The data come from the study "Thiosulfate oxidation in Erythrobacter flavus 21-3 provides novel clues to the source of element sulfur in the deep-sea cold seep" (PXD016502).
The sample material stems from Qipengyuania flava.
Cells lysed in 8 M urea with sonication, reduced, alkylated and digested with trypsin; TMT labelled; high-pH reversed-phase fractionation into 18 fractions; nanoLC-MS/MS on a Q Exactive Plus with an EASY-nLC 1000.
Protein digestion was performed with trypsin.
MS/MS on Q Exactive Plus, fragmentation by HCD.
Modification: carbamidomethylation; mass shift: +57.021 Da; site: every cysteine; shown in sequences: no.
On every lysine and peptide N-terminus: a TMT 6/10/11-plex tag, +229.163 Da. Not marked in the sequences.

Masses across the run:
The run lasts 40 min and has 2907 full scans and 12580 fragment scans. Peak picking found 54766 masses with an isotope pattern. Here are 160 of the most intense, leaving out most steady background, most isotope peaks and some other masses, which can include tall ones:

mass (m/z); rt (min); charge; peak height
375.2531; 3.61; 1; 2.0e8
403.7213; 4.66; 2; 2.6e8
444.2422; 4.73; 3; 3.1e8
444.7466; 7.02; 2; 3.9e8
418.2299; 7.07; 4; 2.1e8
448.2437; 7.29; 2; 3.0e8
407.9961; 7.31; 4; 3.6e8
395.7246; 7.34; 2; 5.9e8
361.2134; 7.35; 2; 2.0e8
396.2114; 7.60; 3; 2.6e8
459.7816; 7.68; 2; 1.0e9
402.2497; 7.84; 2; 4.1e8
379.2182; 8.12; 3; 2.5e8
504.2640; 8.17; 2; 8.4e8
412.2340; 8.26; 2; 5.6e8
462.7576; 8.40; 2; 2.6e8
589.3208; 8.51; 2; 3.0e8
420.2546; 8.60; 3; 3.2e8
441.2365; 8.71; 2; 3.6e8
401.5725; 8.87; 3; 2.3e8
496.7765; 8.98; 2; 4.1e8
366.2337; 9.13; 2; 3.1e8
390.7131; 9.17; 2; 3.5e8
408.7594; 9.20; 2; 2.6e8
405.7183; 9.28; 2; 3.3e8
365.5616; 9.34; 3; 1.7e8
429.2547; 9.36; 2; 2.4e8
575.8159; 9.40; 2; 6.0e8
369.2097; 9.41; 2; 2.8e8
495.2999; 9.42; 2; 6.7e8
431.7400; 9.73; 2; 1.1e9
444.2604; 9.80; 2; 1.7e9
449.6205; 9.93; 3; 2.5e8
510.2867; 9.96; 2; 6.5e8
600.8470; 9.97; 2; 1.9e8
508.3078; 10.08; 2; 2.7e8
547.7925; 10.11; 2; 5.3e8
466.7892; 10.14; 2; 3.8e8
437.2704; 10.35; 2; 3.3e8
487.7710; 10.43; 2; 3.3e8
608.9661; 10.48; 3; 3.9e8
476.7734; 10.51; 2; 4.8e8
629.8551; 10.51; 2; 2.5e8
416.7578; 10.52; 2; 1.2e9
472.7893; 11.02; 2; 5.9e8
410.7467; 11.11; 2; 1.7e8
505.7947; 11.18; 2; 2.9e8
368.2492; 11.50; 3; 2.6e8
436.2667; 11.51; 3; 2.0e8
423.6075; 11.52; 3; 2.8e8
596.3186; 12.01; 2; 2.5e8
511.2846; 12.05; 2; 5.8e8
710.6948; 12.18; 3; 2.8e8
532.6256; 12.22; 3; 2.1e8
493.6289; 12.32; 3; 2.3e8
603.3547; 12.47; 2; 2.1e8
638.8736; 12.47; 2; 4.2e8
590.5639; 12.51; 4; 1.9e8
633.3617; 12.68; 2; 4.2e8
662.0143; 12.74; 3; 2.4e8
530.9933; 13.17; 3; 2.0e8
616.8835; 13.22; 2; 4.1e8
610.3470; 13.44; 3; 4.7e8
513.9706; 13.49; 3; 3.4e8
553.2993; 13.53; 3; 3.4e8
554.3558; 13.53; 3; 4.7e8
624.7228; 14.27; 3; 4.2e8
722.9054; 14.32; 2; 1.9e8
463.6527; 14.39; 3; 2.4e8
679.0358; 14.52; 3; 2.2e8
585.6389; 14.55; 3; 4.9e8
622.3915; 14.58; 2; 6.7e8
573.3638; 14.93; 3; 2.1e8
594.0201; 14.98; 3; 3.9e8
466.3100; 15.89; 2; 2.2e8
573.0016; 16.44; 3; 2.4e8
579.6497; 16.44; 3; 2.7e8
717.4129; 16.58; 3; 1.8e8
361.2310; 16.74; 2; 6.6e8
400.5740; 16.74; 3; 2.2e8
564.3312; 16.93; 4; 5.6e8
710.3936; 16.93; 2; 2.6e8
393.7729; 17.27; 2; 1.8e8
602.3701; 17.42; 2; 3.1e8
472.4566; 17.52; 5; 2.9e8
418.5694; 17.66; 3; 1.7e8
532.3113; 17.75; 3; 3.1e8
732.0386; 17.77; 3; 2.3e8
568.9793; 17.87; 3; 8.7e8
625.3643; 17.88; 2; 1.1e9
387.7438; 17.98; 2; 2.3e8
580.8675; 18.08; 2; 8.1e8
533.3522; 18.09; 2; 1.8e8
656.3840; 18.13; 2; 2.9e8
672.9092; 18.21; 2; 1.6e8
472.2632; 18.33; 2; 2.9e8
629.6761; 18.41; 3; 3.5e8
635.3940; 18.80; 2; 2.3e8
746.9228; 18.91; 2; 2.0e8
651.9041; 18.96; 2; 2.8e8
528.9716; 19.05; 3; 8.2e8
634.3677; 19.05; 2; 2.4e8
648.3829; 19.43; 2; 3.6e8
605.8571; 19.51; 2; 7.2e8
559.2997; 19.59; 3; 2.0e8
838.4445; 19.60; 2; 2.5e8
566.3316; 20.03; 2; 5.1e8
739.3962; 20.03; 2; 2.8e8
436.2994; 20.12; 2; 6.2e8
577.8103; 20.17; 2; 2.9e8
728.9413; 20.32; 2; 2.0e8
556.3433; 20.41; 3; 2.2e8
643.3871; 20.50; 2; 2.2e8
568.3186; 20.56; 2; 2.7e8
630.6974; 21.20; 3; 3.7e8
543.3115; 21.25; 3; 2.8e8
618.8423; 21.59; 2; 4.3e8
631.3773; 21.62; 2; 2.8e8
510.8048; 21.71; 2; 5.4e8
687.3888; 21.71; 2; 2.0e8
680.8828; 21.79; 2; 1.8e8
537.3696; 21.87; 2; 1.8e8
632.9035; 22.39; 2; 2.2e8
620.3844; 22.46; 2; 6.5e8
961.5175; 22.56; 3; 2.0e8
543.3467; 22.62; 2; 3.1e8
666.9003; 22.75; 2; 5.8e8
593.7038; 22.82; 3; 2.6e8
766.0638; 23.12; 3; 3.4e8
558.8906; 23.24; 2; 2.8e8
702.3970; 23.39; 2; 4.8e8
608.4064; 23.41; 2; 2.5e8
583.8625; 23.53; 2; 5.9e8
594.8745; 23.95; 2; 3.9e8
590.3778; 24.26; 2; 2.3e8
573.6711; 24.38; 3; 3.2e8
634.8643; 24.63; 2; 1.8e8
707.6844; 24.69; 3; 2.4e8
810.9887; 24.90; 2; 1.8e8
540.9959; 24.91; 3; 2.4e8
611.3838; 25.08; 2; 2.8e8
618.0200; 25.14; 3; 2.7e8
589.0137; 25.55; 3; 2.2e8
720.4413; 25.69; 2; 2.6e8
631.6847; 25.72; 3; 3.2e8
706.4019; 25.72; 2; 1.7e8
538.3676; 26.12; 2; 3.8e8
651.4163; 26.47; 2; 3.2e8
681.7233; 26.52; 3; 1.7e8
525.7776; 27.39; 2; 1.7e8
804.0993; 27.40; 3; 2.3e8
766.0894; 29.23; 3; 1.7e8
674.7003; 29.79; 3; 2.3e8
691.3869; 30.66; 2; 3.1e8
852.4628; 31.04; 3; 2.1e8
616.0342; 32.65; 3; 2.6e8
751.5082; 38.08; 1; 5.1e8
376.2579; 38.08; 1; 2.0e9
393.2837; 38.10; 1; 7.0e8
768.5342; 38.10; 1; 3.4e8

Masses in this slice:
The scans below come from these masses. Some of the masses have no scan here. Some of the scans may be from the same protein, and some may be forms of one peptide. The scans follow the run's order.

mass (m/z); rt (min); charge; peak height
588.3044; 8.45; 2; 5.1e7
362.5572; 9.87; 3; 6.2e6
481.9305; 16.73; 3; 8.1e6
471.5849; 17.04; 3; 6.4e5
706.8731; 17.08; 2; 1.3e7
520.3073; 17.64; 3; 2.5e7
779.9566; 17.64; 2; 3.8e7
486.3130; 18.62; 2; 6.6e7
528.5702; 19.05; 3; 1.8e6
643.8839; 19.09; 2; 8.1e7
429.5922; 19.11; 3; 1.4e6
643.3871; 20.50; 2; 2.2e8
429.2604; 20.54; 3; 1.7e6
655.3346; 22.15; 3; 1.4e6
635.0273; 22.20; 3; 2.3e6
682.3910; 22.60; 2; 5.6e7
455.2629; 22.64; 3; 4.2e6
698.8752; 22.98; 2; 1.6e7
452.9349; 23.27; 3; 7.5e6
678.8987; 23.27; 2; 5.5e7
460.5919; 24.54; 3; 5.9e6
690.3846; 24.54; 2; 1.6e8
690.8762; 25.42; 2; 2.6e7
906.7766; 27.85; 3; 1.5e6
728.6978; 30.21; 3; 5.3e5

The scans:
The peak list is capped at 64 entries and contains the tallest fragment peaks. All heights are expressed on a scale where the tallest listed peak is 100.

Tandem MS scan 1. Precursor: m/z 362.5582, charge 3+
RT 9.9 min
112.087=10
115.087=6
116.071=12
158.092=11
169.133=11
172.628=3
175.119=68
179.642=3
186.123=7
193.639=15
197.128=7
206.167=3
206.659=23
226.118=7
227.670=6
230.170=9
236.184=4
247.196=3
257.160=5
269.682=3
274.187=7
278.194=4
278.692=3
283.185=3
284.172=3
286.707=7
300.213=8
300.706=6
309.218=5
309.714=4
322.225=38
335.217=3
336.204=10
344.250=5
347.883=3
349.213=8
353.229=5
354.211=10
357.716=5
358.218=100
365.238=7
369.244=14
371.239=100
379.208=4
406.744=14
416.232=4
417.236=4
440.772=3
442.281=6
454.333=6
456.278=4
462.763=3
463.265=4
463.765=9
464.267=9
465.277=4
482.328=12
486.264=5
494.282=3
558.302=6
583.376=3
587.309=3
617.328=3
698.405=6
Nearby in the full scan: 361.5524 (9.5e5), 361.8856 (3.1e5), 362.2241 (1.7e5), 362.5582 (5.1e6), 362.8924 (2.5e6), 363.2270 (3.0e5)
Rank 1: RITDPVR
Assignment confidence: 99%
Source protein: Protease modulator HflC (D0Y83_15695, A0A222ESE2, Qipengyuania flava)
Fragment ions:
112.087,R-17 immonium
158.092,y_1-17
169.133,int. PV-28
175.119,y_1
186.123,y_3(2+)
193.639,b_1(2+)
197.128,int. PV
230.170,tag ion
257.160,y_2-17
274.187,y_2
300.706,b_3(2+)
349.213,b_4-18(2+)
353.229,y_3-18
354.211,y_3-17
358.218,b_4(2+)
371.239,y_3
406.744,b_5(2+)
456.278,b_6(2+)
482.328,b_2-17
486.264,y_4
583.376,b_3-17
587.309,y_5
698.405,b_4-17

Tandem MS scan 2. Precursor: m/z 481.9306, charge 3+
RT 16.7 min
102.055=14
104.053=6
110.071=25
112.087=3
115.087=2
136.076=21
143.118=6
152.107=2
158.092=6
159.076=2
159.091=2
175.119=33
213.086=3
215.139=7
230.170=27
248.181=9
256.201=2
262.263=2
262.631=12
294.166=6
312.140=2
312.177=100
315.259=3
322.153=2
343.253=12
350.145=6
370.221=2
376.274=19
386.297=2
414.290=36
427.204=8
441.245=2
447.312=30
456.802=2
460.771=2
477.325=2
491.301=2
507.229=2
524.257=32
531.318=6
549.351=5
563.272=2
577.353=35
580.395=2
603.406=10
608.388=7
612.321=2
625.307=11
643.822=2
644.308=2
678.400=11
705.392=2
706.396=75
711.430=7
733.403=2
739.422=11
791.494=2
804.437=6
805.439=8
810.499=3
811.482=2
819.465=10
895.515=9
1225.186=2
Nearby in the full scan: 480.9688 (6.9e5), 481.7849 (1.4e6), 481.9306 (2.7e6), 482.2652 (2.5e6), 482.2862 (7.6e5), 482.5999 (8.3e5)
Rank 1: LAYEITPDHR
Assignment confidence: 99%
Source protein: TonB-dependent receptor (D0Y83_15580, A0A5P6NEP1, Qipengyuania flava)
Fragment ions:
102.055,E immonium
110.071,H immonium
112.087,R-17 immonium
136.076,Y immonium
158.092,y_1-17
175.119,y_1
213.086,int. PD
215.139,int. IT
230.170,tag ion
262.631,y_4(2+)
294.166,y_2-18
312.177,y_2
315.259,a_1
343.253,b_1
350.145,int. PDH
386.297,a_2
414.290,b_2
427.204,y_3
507.229,y_4-17
524.257,y_4
577.353,b_3
625.307,y_5
678.400,a_4
706.396,b_4

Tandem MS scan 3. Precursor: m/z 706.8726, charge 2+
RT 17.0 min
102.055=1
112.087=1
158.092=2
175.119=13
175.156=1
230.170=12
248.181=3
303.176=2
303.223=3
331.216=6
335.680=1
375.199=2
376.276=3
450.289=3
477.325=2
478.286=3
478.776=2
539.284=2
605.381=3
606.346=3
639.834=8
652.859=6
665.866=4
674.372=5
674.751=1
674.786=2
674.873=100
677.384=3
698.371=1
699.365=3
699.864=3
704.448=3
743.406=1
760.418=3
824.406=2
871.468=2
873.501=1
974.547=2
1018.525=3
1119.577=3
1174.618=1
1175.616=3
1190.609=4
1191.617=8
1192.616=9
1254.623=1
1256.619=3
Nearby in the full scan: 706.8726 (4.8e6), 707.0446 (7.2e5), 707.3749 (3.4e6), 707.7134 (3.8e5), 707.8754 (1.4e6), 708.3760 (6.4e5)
Rank 1: TFQAM[+15.9949]LTAER
Assignment confidence: 99%
Source protein: Protease modulator HflC (D0Y83_15695, A0A222ESE2, Qipengyuania flava)
Fragment ions:
102.055,E immonium
112.087,R-17 immonium
158.092,y_1-17
175.119,y_1
230.170,tag ion
303.223,a_1
331.216,b_1
375.199,y_3
450.289,a_2
478.286,b_2
606.346,b_3
674.873,prec-64(2+)
677.384,b_4
698.371,prec-17(2+)
743.406,y_7-64
760.418,b_5-64
824.406,b_5
871.468,y_8-64
873.501,b_6-64
974.547,b_7-64
1018.525,y_9-64

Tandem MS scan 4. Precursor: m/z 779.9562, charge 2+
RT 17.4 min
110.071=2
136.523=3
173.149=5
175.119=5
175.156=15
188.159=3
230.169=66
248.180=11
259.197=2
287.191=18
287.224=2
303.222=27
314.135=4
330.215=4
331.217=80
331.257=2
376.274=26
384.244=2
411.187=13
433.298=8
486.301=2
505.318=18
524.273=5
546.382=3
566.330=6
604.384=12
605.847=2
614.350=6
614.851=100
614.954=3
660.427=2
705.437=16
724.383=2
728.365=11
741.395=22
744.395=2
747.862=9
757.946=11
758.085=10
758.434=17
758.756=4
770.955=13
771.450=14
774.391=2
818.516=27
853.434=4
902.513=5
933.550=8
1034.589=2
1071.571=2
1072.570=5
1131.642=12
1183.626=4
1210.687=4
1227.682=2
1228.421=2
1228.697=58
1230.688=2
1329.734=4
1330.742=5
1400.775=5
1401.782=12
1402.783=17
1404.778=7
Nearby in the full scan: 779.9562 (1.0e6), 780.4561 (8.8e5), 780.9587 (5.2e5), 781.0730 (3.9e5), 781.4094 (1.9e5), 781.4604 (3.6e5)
Rank 1: TPPTDLTVEK
Assignment confidence: 99%
Source protein: Phosphoribosylformylglycinamidine synthase subunit PurL (purL, A0A5P6NCD2, Qipengyuania flava)
Fragment ions:
230.169,tag ion
303.222,a_1
314.135,int. PTD
331.217,b_1
376.274,y_1
411.187,int. PPTD
505.318,y_2
524.273,int. PPTDL
566.330,y_8(2+)
604.384,y_3
605.847,y_9-18(2+)
614.851,y_9(2+)
705.437,y_4
741.395,b_5
770.955,prec-18(2+)
771.450,prec-17(2+)
818.516,y_5
933.550,y_6
1034.589,y_7
1131.642,y_8
1183.626,b_9
1210.687,y_9-18
1228.697,y_9

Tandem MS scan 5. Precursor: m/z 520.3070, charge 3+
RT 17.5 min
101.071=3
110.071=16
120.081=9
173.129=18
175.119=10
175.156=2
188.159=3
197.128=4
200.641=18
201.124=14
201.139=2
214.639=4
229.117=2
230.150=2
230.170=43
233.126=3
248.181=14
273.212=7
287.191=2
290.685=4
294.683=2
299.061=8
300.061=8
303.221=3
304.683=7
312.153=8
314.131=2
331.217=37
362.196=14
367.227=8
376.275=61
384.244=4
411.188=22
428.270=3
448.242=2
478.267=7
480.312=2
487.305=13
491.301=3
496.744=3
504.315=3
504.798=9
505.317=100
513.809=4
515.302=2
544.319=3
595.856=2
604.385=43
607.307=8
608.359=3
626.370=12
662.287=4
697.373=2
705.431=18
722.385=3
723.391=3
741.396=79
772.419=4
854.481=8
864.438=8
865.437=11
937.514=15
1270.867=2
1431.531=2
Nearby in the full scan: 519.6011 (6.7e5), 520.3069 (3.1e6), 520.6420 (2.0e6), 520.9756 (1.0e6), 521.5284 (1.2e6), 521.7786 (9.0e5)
The same neutral mass as scan 4, in a different charge state and at about the same time. Shared peaks include that scan's b_1, b_5, y_1, y_2, y_3 and y_4.
Rank 1: TPPTDLTVEK
Assignment confidence: 99%
Source protein: Phosphoribosylformylglycinamidine synthase subunit PurL (purL, A0A5P6NCD2, Qipengyuania flava)
Fragment ions:
173.129,int. TV-28
201.124,int. TV
229.117,int. DL
230.170,tag ion
303.221,a_1
331.217,b_1
376.275,y_1
411.188,int. PPTD
428.270,b_2
487.305,y_2-18
505.317,y_2
604.385,y_3
608.359,b_4-18
626.370,b_4
705.431,y_4
723.391,b_5-18
741.396,b_5
854.481,b_6
937.514,b_7-18

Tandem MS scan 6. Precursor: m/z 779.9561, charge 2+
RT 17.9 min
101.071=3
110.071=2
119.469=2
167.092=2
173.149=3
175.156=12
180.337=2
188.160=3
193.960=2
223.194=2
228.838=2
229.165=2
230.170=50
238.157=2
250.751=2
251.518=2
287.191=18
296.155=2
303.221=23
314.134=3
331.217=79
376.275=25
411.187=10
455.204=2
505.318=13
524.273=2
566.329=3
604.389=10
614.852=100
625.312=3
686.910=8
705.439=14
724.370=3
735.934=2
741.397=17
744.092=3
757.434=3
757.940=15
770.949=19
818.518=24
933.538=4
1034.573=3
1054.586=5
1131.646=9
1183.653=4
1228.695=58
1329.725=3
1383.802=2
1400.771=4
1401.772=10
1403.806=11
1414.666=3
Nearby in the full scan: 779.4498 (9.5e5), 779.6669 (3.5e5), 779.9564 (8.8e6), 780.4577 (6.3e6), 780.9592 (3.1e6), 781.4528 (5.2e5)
Same precursor as scan 4. The peaks in common include that scan's y_3, y_4, y_5, y_6, y_8, y_8(2+), y_9 and y_9(2+).
Rank 1: TPPTDLTVEK
Assignment confidence: 99%
Source protein: Phosphoribosylformylglycinamidine synthase subunit PurL (purL, A0A5P6NCD2, Qipengyuania flava)
Fragment ions:
230.170,tag ion
303.221,a_1
314.134,int. PTD
331.217,b_1
376.275,y_1
411.187,int. PPTD
505.318,y_2
524.273,int. PPTDL
566.329,y_8(2+)
604.389,y_3
614.852,y_9(2+)
705.439,y_4
741.397,b_5
770.949,prec-18(2+)
818.518,y_5
933.538,y_6
1131.646,y_8
1228.695,y_9

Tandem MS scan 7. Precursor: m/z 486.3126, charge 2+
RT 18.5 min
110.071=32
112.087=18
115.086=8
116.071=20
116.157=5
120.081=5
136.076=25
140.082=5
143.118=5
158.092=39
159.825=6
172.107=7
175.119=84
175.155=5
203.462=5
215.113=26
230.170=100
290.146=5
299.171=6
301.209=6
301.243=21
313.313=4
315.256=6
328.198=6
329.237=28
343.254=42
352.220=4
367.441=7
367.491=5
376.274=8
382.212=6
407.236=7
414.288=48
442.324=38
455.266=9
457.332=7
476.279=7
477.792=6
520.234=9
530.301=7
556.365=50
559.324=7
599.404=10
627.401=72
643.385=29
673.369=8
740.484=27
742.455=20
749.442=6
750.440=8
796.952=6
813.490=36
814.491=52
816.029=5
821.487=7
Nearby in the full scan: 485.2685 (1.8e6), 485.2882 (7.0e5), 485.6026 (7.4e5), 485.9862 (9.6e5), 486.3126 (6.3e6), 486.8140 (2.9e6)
Rank 1: VLNALGR
Assignment confidence: 99%
Source protein: Phosphoribosylformylglycinamidine synthase subunit PurL (purL, A0A5P6NCD2, Qipengyuania flava)
Fragment ions:
112.087,R-17 immonium
158.092,y_1-17
175.119,y_1
215.113,y_2-17
230.170,tag ion
299.171,int. LNA
301.243,a_1
328.198,y_3-17
329.237,b_1
442.324,b_2
477.792,prec-17(2+)
530.301,y_5
556.365,b_3
599.404,a_4
627.401,b_4
643.385,y_6
740.484,b_5

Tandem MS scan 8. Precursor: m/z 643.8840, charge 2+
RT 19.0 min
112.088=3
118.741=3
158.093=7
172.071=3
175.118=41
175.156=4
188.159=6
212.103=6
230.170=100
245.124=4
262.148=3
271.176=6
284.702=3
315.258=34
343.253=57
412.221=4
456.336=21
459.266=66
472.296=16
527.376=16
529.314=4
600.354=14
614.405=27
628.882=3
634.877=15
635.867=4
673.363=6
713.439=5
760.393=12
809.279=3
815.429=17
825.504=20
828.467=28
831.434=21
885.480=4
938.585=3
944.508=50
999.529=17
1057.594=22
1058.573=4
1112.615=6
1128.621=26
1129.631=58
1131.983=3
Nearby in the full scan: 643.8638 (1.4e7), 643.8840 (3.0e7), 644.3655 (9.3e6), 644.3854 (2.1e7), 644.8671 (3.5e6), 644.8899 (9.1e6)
Rank 1: LLASPNLSSR
Assignment confidence: 99%
Source protein: Phosphoribosylformylglycinamidine synthase subunit PurL (purL, A0A5P6NCD2, Qipengyuania flava)
Fragment ions:
112.088,R-17 immonium
158.093,y_1-17
175.118,y_1
212.103,int. PN
230.170,tag ion
245.124,y_2-17
262.148,y_2
315.258,a_1
343.253,b_1
412.221,int. SPNL
456.336,b_2
527.376,b_3
614.405,b_4
634.877,prec-18(2+)
673.363,y_6
760.393,y_7
825.504,b_6
831.434,y_8
938.585,b_7
944.508,y_9
Probable second peptide in the scan: IEGALDGNIR/2 at m/z 643.87, with y_4 459.266, b_2 472.296, b_3 529.314, b_4 600.354, b_5 713.439, b_6 828.467, b_7 885.480, b_8 999.529, b_9 1112.615

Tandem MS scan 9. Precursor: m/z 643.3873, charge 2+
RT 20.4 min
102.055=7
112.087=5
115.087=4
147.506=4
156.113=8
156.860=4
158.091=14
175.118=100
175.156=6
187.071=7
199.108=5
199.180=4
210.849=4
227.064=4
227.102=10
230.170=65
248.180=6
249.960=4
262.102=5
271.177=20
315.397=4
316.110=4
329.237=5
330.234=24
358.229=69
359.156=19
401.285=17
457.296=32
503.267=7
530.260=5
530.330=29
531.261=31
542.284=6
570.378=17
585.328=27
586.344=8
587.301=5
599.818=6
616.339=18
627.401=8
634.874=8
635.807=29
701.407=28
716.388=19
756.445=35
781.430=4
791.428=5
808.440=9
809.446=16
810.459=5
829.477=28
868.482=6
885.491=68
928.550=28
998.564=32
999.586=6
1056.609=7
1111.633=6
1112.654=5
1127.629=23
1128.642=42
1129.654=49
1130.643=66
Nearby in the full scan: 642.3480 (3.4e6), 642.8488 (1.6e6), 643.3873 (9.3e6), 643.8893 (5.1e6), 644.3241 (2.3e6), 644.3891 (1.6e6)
Rank 1: QVLGEEIIR
Assignment confidence: 75%
Other candidates: QVIGEELLR, probability 25%
Leucine and isoleucine cannot be told apart here.
Source protein: TonB-dependent receptor (D0Y83_15580, A0A5P6NEP1, Qipengyuania flava)
Fragment ions, assuming the first:
102.055,E immonium
112.087,R-17 immonium
158.091,y_1-17
175.118,y_1
187.071,int. GE
230.170,tag ion
271.177,y_2-17
330.234,a_1
358.229,b_1
401.285,y_3
457.296,b_2
530.330,y_4
570.378,b_3
627.401,b_4
634.874,prec-17(2+)
716.388,y_6
756.445,b_5
829.477,y_7
885.491,b_6
928.550,y_8
998.564,b_7

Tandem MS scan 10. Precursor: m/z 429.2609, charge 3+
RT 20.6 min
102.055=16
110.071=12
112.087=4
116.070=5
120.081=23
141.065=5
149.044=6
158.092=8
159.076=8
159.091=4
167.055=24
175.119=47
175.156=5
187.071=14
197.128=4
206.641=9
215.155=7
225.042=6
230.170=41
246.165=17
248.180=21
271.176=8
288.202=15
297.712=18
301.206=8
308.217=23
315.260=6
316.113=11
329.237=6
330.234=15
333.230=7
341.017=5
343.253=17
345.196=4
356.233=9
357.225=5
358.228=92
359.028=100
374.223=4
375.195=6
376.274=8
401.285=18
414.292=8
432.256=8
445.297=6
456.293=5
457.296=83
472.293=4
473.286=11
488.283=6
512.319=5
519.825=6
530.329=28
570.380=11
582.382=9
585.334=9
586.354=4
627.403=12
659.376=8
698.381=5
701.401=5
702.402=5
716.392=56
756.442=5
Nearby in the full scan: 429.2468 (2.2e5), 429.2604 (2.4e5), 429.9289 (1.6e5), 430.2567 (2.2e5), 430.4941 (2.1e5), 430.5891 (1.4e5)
Rank 1: QVLGEEIIR
Assignment confidence: 75%
Other candidates: QVIGEELLR, probability 25%
Leucine and isoleucine cannot be told apart here.
Source protein: TonB-dependent receptor (D0Y83_15580, A0A5P6NEP1, Qipengyuania flava)
Fragment ions, assuming the first:
102.055,E immonium
112.087,R-17 immonium
158.092,y_1-17
159.076,int. GE-28
175.119,y_1
187.071,int. GE
230.170,tag ion
271.176,y_2-17
288.202,y_2
316.113,int. GEE
330.234,a_1
358.228,b_1
401.285,y_3
457.296,b_2
512.319,y_4-18
530.329,y_4
570.380,b_3
627.403,b_4
659.376,y_5
698.381,y_6-18
716.392,y_6
756.442,b_5

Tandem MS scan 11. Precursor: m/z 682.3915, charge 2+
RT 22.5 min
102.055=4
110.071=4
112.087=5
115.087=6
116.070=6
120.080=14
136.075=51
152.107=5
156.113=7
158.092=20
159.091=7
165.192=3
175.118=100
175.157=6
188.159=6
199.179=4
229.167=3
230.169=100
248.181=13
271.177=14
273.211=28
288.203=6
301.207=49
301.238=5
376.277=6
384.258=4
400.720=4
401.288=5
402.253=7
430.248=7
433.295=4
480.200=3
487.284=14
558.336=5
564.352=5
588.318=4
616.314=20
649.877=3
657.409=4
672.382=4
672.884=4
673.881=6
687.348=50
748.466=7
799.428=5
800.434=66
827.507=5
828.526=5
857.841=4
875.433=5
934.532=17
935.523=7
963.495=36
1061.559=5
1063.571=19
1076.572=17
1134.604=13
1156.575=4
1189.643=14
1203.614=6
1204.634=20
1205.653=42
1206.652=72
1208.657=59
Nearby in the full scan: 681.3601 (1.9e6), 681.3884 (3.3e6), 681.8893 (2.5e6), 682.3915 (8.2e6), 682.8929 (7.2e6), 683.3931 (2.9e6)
Rank 1: AEGEAIYLIR
Assignment confidence: 99%
Source protein: Phosphoribosylformylglycinamidine synthase subunit PurL (purL, A0A5P6NCD2, Qipengyuania flava)
Fragment ions:
102.055,E immonium
112.087,R-17 immonium
136.075,Y immonium
158.092,y_1-17
175.118,y_1
230.169,tag ion
271.177,y_2-17
273.211,a_1
288.203,y_2
301.207,b_1
384.258,y_3-17
401.288,y_3
402.253,a_2
430.248,b_2
564.352,y_4
588.318,a_4
616.314,b_4
673.881,prec-17(2+)
687.348,b_5
748.466,y_6
800.434,b_6
934.532,y_8
963.495,b_7
1063.571,y_9
1076.572,b_8
1189.643,b_9

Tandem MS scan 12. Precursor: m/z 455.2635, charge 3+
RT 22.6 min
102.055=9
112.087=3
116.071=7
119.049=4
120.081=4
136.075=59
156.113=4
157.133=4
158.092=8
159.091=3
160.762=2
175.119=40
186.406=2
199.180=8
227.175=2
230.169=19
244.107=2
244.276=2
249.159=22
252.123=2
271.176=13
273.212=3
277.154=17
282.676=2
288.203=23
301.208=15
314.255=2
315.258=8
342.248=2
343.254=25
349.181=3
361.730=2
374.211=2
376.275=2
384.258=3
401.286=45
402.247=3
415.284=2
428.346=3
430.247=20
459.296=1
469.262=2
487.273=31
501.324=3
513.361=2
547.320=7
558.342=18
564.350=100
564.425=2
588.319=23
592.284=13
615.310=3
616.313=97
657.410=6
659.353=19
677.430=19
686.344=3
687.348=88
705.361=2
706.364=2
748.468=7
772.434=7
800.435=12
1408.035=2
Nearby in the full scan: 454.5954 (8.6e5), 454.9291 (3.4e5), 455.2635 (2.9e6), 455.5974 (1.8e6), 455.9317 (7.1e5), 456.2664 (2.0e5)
The same neutral mass as scan 11, at another charge and at about the same time. The peaks in common include that scan's b_4, b_5, b_6, y_1, y_2, y_3, y_4 and y_6.
Rank 1: AEGEAIYLIR
Assignment confidence: 99%
Source protein: Phosphoribosylformylglycinamidine synthase subunit PurL (purL, A0A5P6NCD2, Qipengyuania flava)
Fragment ions:
102.055,E immonium
112.087,R-17 immonium
136.075,Y immonium
158.092,y_1-17
175.119,y_1
199.180,int. LI-28
227.175,int. LI
230.169,tag ion
249.159,int. IY-28
271.176,y_2-17
273.212,a_1
277.154,int. IY
282.676,y_4(2+)
288.203,y_2
301.208,b_1
384.258,y_3-17
401.286,y_3
402.247,a_2
430.247,b_2
469.262,b_3-18
487.273,b_3
547.320,y_4-17
564.350,y_4
588.319,a_4
616.313,b_4
659.353,a_5
677.430,y_5
687.348,b_5
748.468,y_6
772.434,a_6
800.435,b_6

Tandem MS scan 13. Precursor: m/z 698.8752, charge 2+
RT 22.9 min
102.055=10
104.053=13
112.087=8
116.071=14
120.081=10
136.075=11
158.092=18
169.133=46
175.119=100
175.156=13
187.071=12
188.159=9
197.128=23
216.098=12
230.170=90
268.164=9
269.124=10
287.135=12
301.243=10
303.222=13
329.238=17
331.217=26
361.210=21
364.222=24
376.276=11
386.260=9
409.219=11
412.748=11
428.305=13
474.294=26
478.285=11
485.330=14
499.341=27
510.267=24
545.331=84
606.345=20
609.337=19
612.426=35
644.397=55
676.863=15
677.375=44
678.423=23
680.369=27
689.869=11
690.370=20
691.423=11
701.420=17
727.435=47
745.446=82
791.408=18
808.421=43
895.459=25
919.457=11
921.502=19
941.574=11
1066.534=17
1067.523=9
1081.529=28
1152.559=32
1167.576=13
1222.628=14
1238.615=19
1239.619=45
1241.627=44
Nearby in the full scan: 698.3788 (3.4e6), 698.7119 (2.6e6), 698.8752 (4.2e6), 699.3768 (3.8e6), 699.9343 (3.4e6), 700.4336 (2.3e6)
Relative to scan 3, this peptide measures about 15.99 Da lighter. Shared peaks include that scan's b_1, b_2, b_3, b_4 and y_1. Moved by the same mass: that scan's b_5 to 808.421.
Rank 1: TFQAMLTAER
Assignment confidence: 99%
Source protein: Protease modulator HflC (D0Y83_15695, A0A222ESE2, Qipengyuania flava)
Fragment ions:
102.055,E immonium
104.053,M immonium
112.087,R-17 immonium
120.081,F immonium
158.092,y_1-17
175.119,y_1
230.170,tag ion
287.135,y_2-17
303.222,a_1
331.217,b_1
478.285,b_2
606.345,b_3
677.375,b_4
689.869,prec-18(2+)
690.370,prec-17(2+)
791.408,y_7
808.421,b_5
919.457,y_8
921.502,b_6
1066.534,y_9
1222.628,b_9
Probable second peptide in the scan: MLAVTPVAGESQAVTYAR/3 at m/z 698.38, with y_3 409.219, b_2 474.294, y_4 510.267, b_3 545.331, y_5 609.337, b_4 644.397, y_6 680.369, b_5 745.446, y_8 895.459, y_10 1081.529, y_11 1152.559

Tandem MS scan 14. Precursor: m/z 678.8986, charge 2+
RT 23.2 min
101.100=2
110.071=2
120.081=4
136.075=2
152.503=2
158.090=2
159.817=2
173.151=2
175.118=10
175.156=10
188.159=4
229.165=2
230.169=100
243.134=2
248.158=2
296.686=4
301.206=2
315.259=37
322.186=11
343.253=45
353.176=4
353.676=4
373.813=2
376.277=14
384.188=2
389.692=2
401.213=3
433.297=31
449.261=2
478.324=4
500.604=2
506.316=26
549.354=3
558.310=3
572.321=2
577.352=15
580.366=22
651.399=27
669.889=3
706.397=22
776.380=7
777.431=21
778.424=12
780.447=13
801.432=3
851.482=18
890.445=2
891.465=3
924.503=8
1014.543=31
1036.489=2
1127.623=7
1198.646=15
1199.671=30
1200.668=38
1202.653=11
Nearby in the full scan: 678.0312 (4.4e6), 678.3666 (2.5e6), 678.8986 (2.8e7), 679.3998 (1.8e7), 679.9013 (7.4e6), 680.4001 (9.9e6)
Rank 1: IYAEAFGK
Assignment confidence: 99%
Source protein: Protease modulator HflC (D0Y83_15695, A0A222ESE2, Qipengyuania flava)
Fragment ions:
120.081,F immonium
136.075,Y immonium
230.169,tag ion
315.259,a_1
343.253,b_1
376.277,y_1
433.297,y_2
478.324,a_2
506.316,b_2
549.354,a_3
577.352,b_3
580.366,y_3
651.399,y_4
669.889,prec-18(2+)
706.397,b_4
777.431,b_5
780.447,y_5
851.482,y_6
924.503,b_6
1014.543,y_7

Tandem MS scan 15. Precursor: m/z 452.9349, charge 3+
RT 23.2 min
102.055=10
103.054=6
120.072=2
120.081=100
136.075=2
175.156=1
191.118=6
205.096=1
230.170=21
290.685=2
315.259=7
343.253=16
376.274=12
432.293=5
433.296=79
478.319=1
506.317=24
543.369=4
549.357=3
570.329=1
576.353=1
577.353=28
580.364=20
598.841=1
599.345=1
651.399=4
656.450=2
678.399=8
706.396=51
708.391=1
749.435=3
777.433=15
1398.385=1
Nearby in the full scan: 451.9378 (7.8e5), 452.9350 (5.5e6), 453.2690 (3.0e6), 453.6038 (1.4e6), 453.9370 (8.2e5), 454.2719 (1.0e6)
Same neutral mass as scan 14, at another charge and at about the same time. Shared peaks include scan 14's b_2, b_3, b_4, b_5, y_1, y_2, y_3 and y_4.
Rank 1: IYAEAFGK
Assignment confidence: 99%
Source protein: Protease modulator HflC (D0Y83_15695, A0A222ESE2, Qipengyuania flava)
Fragment ions:
102.055,E immonium
120.081,F immonium
136.075,Y immonium
205.096,int. FG
230.170,tag ion
290.685,y_3(2+)
315.259,a_1
343.253,b_1
376.274,y_1
433.296,y_2
478.319,a_2
506.317,b_2
549.357,a_3
577.353,b_3
580.364,y_3
651.399,y_4
678.399,a_4
706.396,b_4
749.435,a_5
777.433,b_5

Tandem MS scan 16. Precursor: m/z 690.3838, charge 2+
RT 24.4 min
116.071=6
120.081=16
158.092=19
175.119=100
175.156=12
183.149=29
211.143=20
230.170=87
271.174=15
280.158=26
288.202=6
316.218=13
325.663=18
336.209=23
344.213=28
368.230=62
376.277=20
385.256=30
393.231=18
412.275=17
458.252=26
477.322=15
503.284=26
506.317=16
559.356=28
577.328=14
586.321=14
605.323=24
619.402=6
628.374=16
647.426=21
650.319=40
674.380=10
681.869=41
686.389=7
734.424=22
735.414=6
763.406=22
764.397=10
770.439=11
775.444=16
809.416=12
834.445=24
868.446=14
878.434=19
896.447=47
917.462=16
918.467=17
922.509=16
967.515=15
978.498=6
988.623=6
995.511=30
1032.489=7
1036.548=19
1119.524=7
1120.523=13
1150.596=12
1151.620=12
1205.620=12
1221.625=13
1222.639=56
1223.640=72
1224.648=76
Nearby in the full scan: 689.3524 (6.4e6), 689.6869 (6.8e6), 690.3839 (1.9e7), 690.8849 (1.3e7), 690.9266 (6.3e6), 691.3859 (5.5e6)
Rank 1: NNFFGSVPLR
Assignment confidence: 99%
Source protein: TonB-dependent receptor (D0Y83_15580, A0A5P6NEP1, Qipengyuania flava)
Fragment ions:
120.081,F immonium
158.092,y_1-17
175.119,y_1
230.170,tag ion
271.174,y_2-17
288.202,y_2
316.218,a_1
344.213,b_1
368.230,y_3-17
385.256,y_3
458.252,b_2
577.328,a_3
605.323,b_3
628.374,y_6
681.869,prec-17(2+)
775.444,y_7
809.416,b_5
868.446,a_6
878.434,b_6-18
896.447,b_6
922.509,y_8
967.515,a_7
978.498,b_7-17
995.511,b_7
1036.548,y_9
Probable second peptide in the scan: LCM[+15.9949]IALSDGGEDATVLR/3 at m/z 689.35, with b_2 503.284, y_5 559.356, b_3 650.319, y_6 674.380, b_4 763.406, b_5 834.445, y_9 917.462, y_10 1032.489, y_11 1119.524

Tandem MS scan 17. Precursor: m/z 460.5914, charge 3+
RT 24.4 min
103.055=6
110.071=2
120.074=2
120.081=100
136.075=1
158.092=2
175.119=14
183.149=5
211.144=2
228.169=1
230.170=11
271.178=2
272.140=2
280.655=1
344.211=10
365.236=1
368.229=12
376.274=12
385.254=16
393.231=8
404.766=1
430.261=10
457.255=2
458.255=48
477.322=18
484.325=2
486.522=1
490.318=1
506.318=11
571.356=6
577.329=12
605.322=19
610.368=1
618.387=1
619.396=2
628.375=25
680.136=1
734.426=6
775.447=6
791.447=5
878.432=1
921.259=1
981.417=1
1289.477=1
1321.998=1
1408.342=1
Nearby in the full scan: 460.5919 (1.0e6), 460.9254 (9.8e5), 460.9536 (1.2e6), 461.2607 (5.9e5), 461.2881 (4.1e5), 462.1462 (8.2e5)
The same neutral mass as scan 16, at another charge and at about the same time. The peaks in common include scan 16's b_1, b_2, b_3, y_1, y_3, y_6 and y_7.
Rank 1: NNFFGSVPLR
Assignment confidence: 99%
Source protein: TonB-dependent receptor (D0Y83_15580, A0A5P6NEP1, Qipengyuania flava)
Fragment ions:
120.081,F immonium
158.092,y_1-17
175.119,y_1
183.149,int. PL-28
211.144,int. PL
230.170,tag ion
271.178,y_2-17
344.211,b_1
368.229,y_3-17
385.254,y_3
430.261,a_2
458.255,b_2
484.325,y_4
571.356,y_5
577.329,a_3
605.322,b_3
610.368,y_6-18
628.375,y_6
775.447,y_7
878.432,b_6-18

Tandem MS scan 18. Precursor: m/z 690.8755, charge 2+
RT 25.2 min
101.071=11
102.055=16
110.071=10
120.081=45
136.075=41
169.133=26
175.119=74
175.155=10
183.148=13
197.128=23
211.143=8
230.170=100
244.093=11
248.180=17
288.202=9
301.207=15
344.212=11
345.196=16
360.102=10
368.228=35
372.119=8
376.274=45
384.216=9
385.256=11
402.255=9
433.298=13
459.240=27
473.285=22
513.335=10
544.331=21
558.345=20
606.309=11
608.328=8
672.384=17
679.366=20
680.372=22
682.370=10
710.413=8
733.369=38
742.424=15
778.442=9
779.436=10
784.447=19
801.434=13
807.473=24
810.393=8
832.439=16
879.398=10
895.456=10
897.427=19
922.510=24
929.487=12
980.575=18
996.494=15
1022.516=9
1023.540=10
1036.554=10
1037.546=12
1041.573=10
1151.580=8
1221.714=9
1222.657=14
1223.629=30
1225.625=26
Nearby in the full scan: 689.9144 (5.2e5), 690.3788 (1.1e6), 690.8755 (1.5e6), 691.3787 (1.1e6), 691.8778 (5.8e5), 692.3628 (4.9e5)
Relative to scan 16, this peptide measures about 0.98 Da heavier. The peaks in common include scan 16's b_1, y_1, y_2, y_3 and y_8. Shifted by that mass: scan 16's b_2 to 459.240, b_3 to 606.309, b_5 to 810.393, b_6 to 897.427, b_7 to 996.494.
Rank 1: NN[+0.9840]FFGSVPLR
Assignment confidence: 55%
Other candidates: N[+0.9840]NFFGSVPLR, probability 40%
Localization is not certain.
Source protein: TonB-dependent receptor (D0Y83_15580, A0A5P6NEP1, Qipengyuania flava)
Fragment ions, assuming the first:
120.081,F immonium
175.119,y_1
230.170,tag ion
288.202,y_2
344.212,b_1
368.228,y_3-17
385.256,y_3
459.240,b_2
606.309,b_3
682.370,prec-17(2+)
810.393,b_5
897.427,b_6
922.510,y_8
996.494,b_7
1037.546,y_9

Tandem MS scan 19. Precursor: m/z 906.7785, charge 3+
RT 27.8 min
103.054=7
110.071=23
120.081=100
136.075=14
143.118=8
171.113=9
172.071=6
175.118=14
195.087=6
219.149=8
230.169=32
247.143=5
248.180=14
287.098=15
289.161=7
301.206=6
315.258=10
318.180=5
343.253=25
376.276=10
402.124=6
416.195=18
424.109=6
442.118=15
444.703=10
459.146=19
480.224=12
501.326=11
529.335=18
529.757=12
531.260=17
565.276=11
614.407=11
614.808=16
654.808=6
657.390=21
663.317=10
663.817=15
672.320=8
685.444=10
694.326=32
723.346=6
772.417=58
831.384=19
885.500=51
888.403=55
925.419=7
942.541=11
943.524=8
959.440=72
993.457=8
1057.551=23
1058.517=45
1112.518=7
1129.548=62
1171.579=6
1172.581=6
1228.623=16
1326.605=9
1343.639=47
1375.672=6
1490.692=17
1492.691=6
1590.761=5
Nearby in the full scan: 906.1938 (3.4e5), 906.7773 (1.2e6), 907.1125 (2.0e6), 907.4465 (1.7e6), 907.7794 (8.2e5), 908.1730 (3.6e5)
Rank 1: IWQDLGDNGDFVAVAGHYNQNR
Assignment confidence: 99%
Source protein: TonB-dependent receptor (D0Y83_15580, A0A5P6NEP1, Qipengyuania flava)
Fragment ions:
110.071,H immonium
120.081,F immonium
136.075,Y immonium
143.118,int. LG-28
171.113,int. LG
172.071,int. NG
175.118,y_1
195.087,int. GH
219.149,int. FV-28
230.169,tag ion
247.143,int. FV
287.098,int. GDN
289.161,y_2
315.258,a_1
318.180,int. FVA
343.253,b_1
402.124,int. DNGD
416.195,y_6(2+)
444.703,y_7(2+)
480.224,y_8(2+)
529.335,b_2
529.757,y_9(2+)
531.260,y_4
565.276,y_10(2+)
614.808,y_11(2+)
657.390,b_3
694.326,y_5
772.417,b_4
831.384,y_6
885.500,b_5
888.403,y_7
959.440,y_8
1057.551,b_7
1058.517,y_9
1112.518,y_10-17
1129.548,y_10
1171.579,b_8
1172.581,b_8 isotope
1228.623,b_9
1326.605,b_10-17
1343.639,b_10
1375.672,y_12
1490.692,b_11

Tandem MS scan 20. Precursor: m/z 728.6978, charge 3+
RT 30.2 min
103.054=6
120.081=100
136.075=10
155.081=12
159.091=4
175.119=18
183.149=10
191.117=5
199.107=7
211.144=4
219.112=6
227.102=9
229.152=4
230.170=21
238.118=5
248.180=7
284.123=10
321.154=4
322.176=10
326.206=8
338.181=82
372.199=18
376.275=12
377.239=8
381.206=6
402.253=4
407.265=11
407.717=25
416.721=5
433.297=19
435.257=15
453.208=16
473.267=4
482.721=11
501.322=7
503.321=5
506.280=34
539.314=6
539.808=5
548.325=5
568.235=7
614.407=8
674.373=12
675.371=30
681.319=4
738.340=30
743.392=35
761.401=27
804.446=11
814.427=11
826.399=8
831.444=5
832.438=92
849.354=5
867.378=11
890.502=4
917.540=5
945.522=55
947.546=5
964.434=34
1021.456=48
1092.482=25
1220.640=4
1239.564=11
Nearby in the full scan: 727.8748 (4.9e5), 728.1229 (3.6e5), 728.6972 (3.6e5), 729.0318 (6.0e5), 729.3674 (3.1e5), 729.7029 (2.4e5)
Rank 1: FEPASALFAGPEGLDDYR
Assignment confidence: 99%
Source protein: Release factor glutamine methyltransferase (prmC, A0A5P6N843, Qipengyuania flava)
Fragment ions:
120.081,F immonium
136.075,Y immonium
155.081,int. GP
175.119,y_1
191.117,int. FA-28
199.107,int. EP-28
219.112,int. FA
227.102,int. EP
230.170,tag ion
284.123,int. GPE
321.154,y_2-17
338.181,y_2
377.239,b_1
453.208,y_3
482.721,y_8(2+)
506.280,b_2
568.235,y_4
674.373,b_4
681.319,y_5
738.340,y_6
743.392,b_5-18
761.401,b_5
804.446,a_6
814.427,b_6-18
832.438,b_6
867.378,y_7
945.522,b_7
964.434,y_8
1021.456,y_9
1220.640,b_10
1239.564,y_11

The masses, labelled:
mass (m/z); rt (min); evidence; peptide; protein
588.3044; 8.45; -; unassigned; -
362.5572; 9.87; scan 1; RITDPVR; Protease modulator HflC (A0A222ESE2)
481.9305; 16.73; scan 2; LAYEITPDHR; TonB-dependent receptor (A0A5P6NEP1)
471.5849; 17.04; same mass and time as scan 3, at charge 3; TFQAM[+15.9949]LTAER; Protease modulator HflC (A0A222ESE2)
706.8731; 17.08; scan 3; TFQAM[+15.9949]LTAER; Protease modulator HflC (A0A222ESE2)
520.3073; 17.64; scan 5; TPPTDLTVEK; purL
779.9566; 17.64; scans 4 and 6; TPPTDLTVEK; purL
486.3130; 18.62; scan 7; VLNALGR; purL
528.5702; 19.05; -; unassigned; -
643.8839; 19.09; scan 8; LLASPNLSSR; purL
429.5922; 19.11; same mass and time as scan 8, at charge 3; LLASPNLSSR; purL
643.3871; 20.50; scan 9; QVLGEEIIR (I or L uncertain); TonB-dependent receptor (A0A5P6NEP1)
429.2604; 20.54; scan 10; QVLGEEIIR (I or L uncertain); TonB-dependent receptor (A0A5P6NEP1)
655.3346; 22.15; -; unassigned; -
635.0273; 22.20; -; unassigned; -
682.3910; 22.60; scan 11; AEGEAIYLIR; purL
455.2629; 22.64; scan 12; AEGEAIYLIR; purL
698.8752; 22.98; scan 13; TFQAMLTAER; Protease modulator HflC (A0A222ESE2)
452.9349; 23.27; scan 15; IYAEAFGK; Protease modulator HflC (A0A222ESE2)
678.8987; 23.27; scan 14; IYAEAFGK; Protease modulator HflC (A0A222ESE2)
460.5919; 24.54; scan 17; NNFFGSVPLR; TonB-dependent receptor (A0A5P6NEP1)
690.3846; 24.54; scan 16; NNFFGSVPLR; TonB-dependent receptor (A0A5P6NEP1)
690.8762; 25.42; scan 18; NN[+0.9840]FFGSVPLR (site uncertain); TonB-dependent receptor (A0A5P6NEP1)
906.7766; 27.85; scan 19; IWQDLGDNGDFVAVAGHYNQNR; TonB-dependent receptor (A0A5P6NEP1)
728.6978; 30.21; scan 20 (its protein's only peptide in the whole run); FEPASALFAGPEGLDDYR; prmC (rests on one peptide)

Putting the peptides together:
- Scans 1, 3, 13, 14 and 15: 3 peptides of Protease modulator HflC (D0Y83_15695, A0A222ESE2, Qipengyuania flava). These scans cover residues 102-108, 139-148 and 225-232 of its 277 residues.
- Scans 2, 9, 10, 16, 17, 18 and 19: 4 peptides of TonB-dependent receptor (D0Y83_15580, A0A5P6NEP1, Qipengyuania flava). These scans cover residues 61-69, 248-279 and 429-438 of its 842 residues.
- Scans 4, 5, 6, 7, 8, 11 and 12: 4 peptides of Phosphoribosylformylglycinamidine synthase subunit PurL (purL, A0A5P6NCD2, Qipengyuania flava). These scans cover residues 26-32, 411-420, 575-584 and 615-624 of its 748 residues.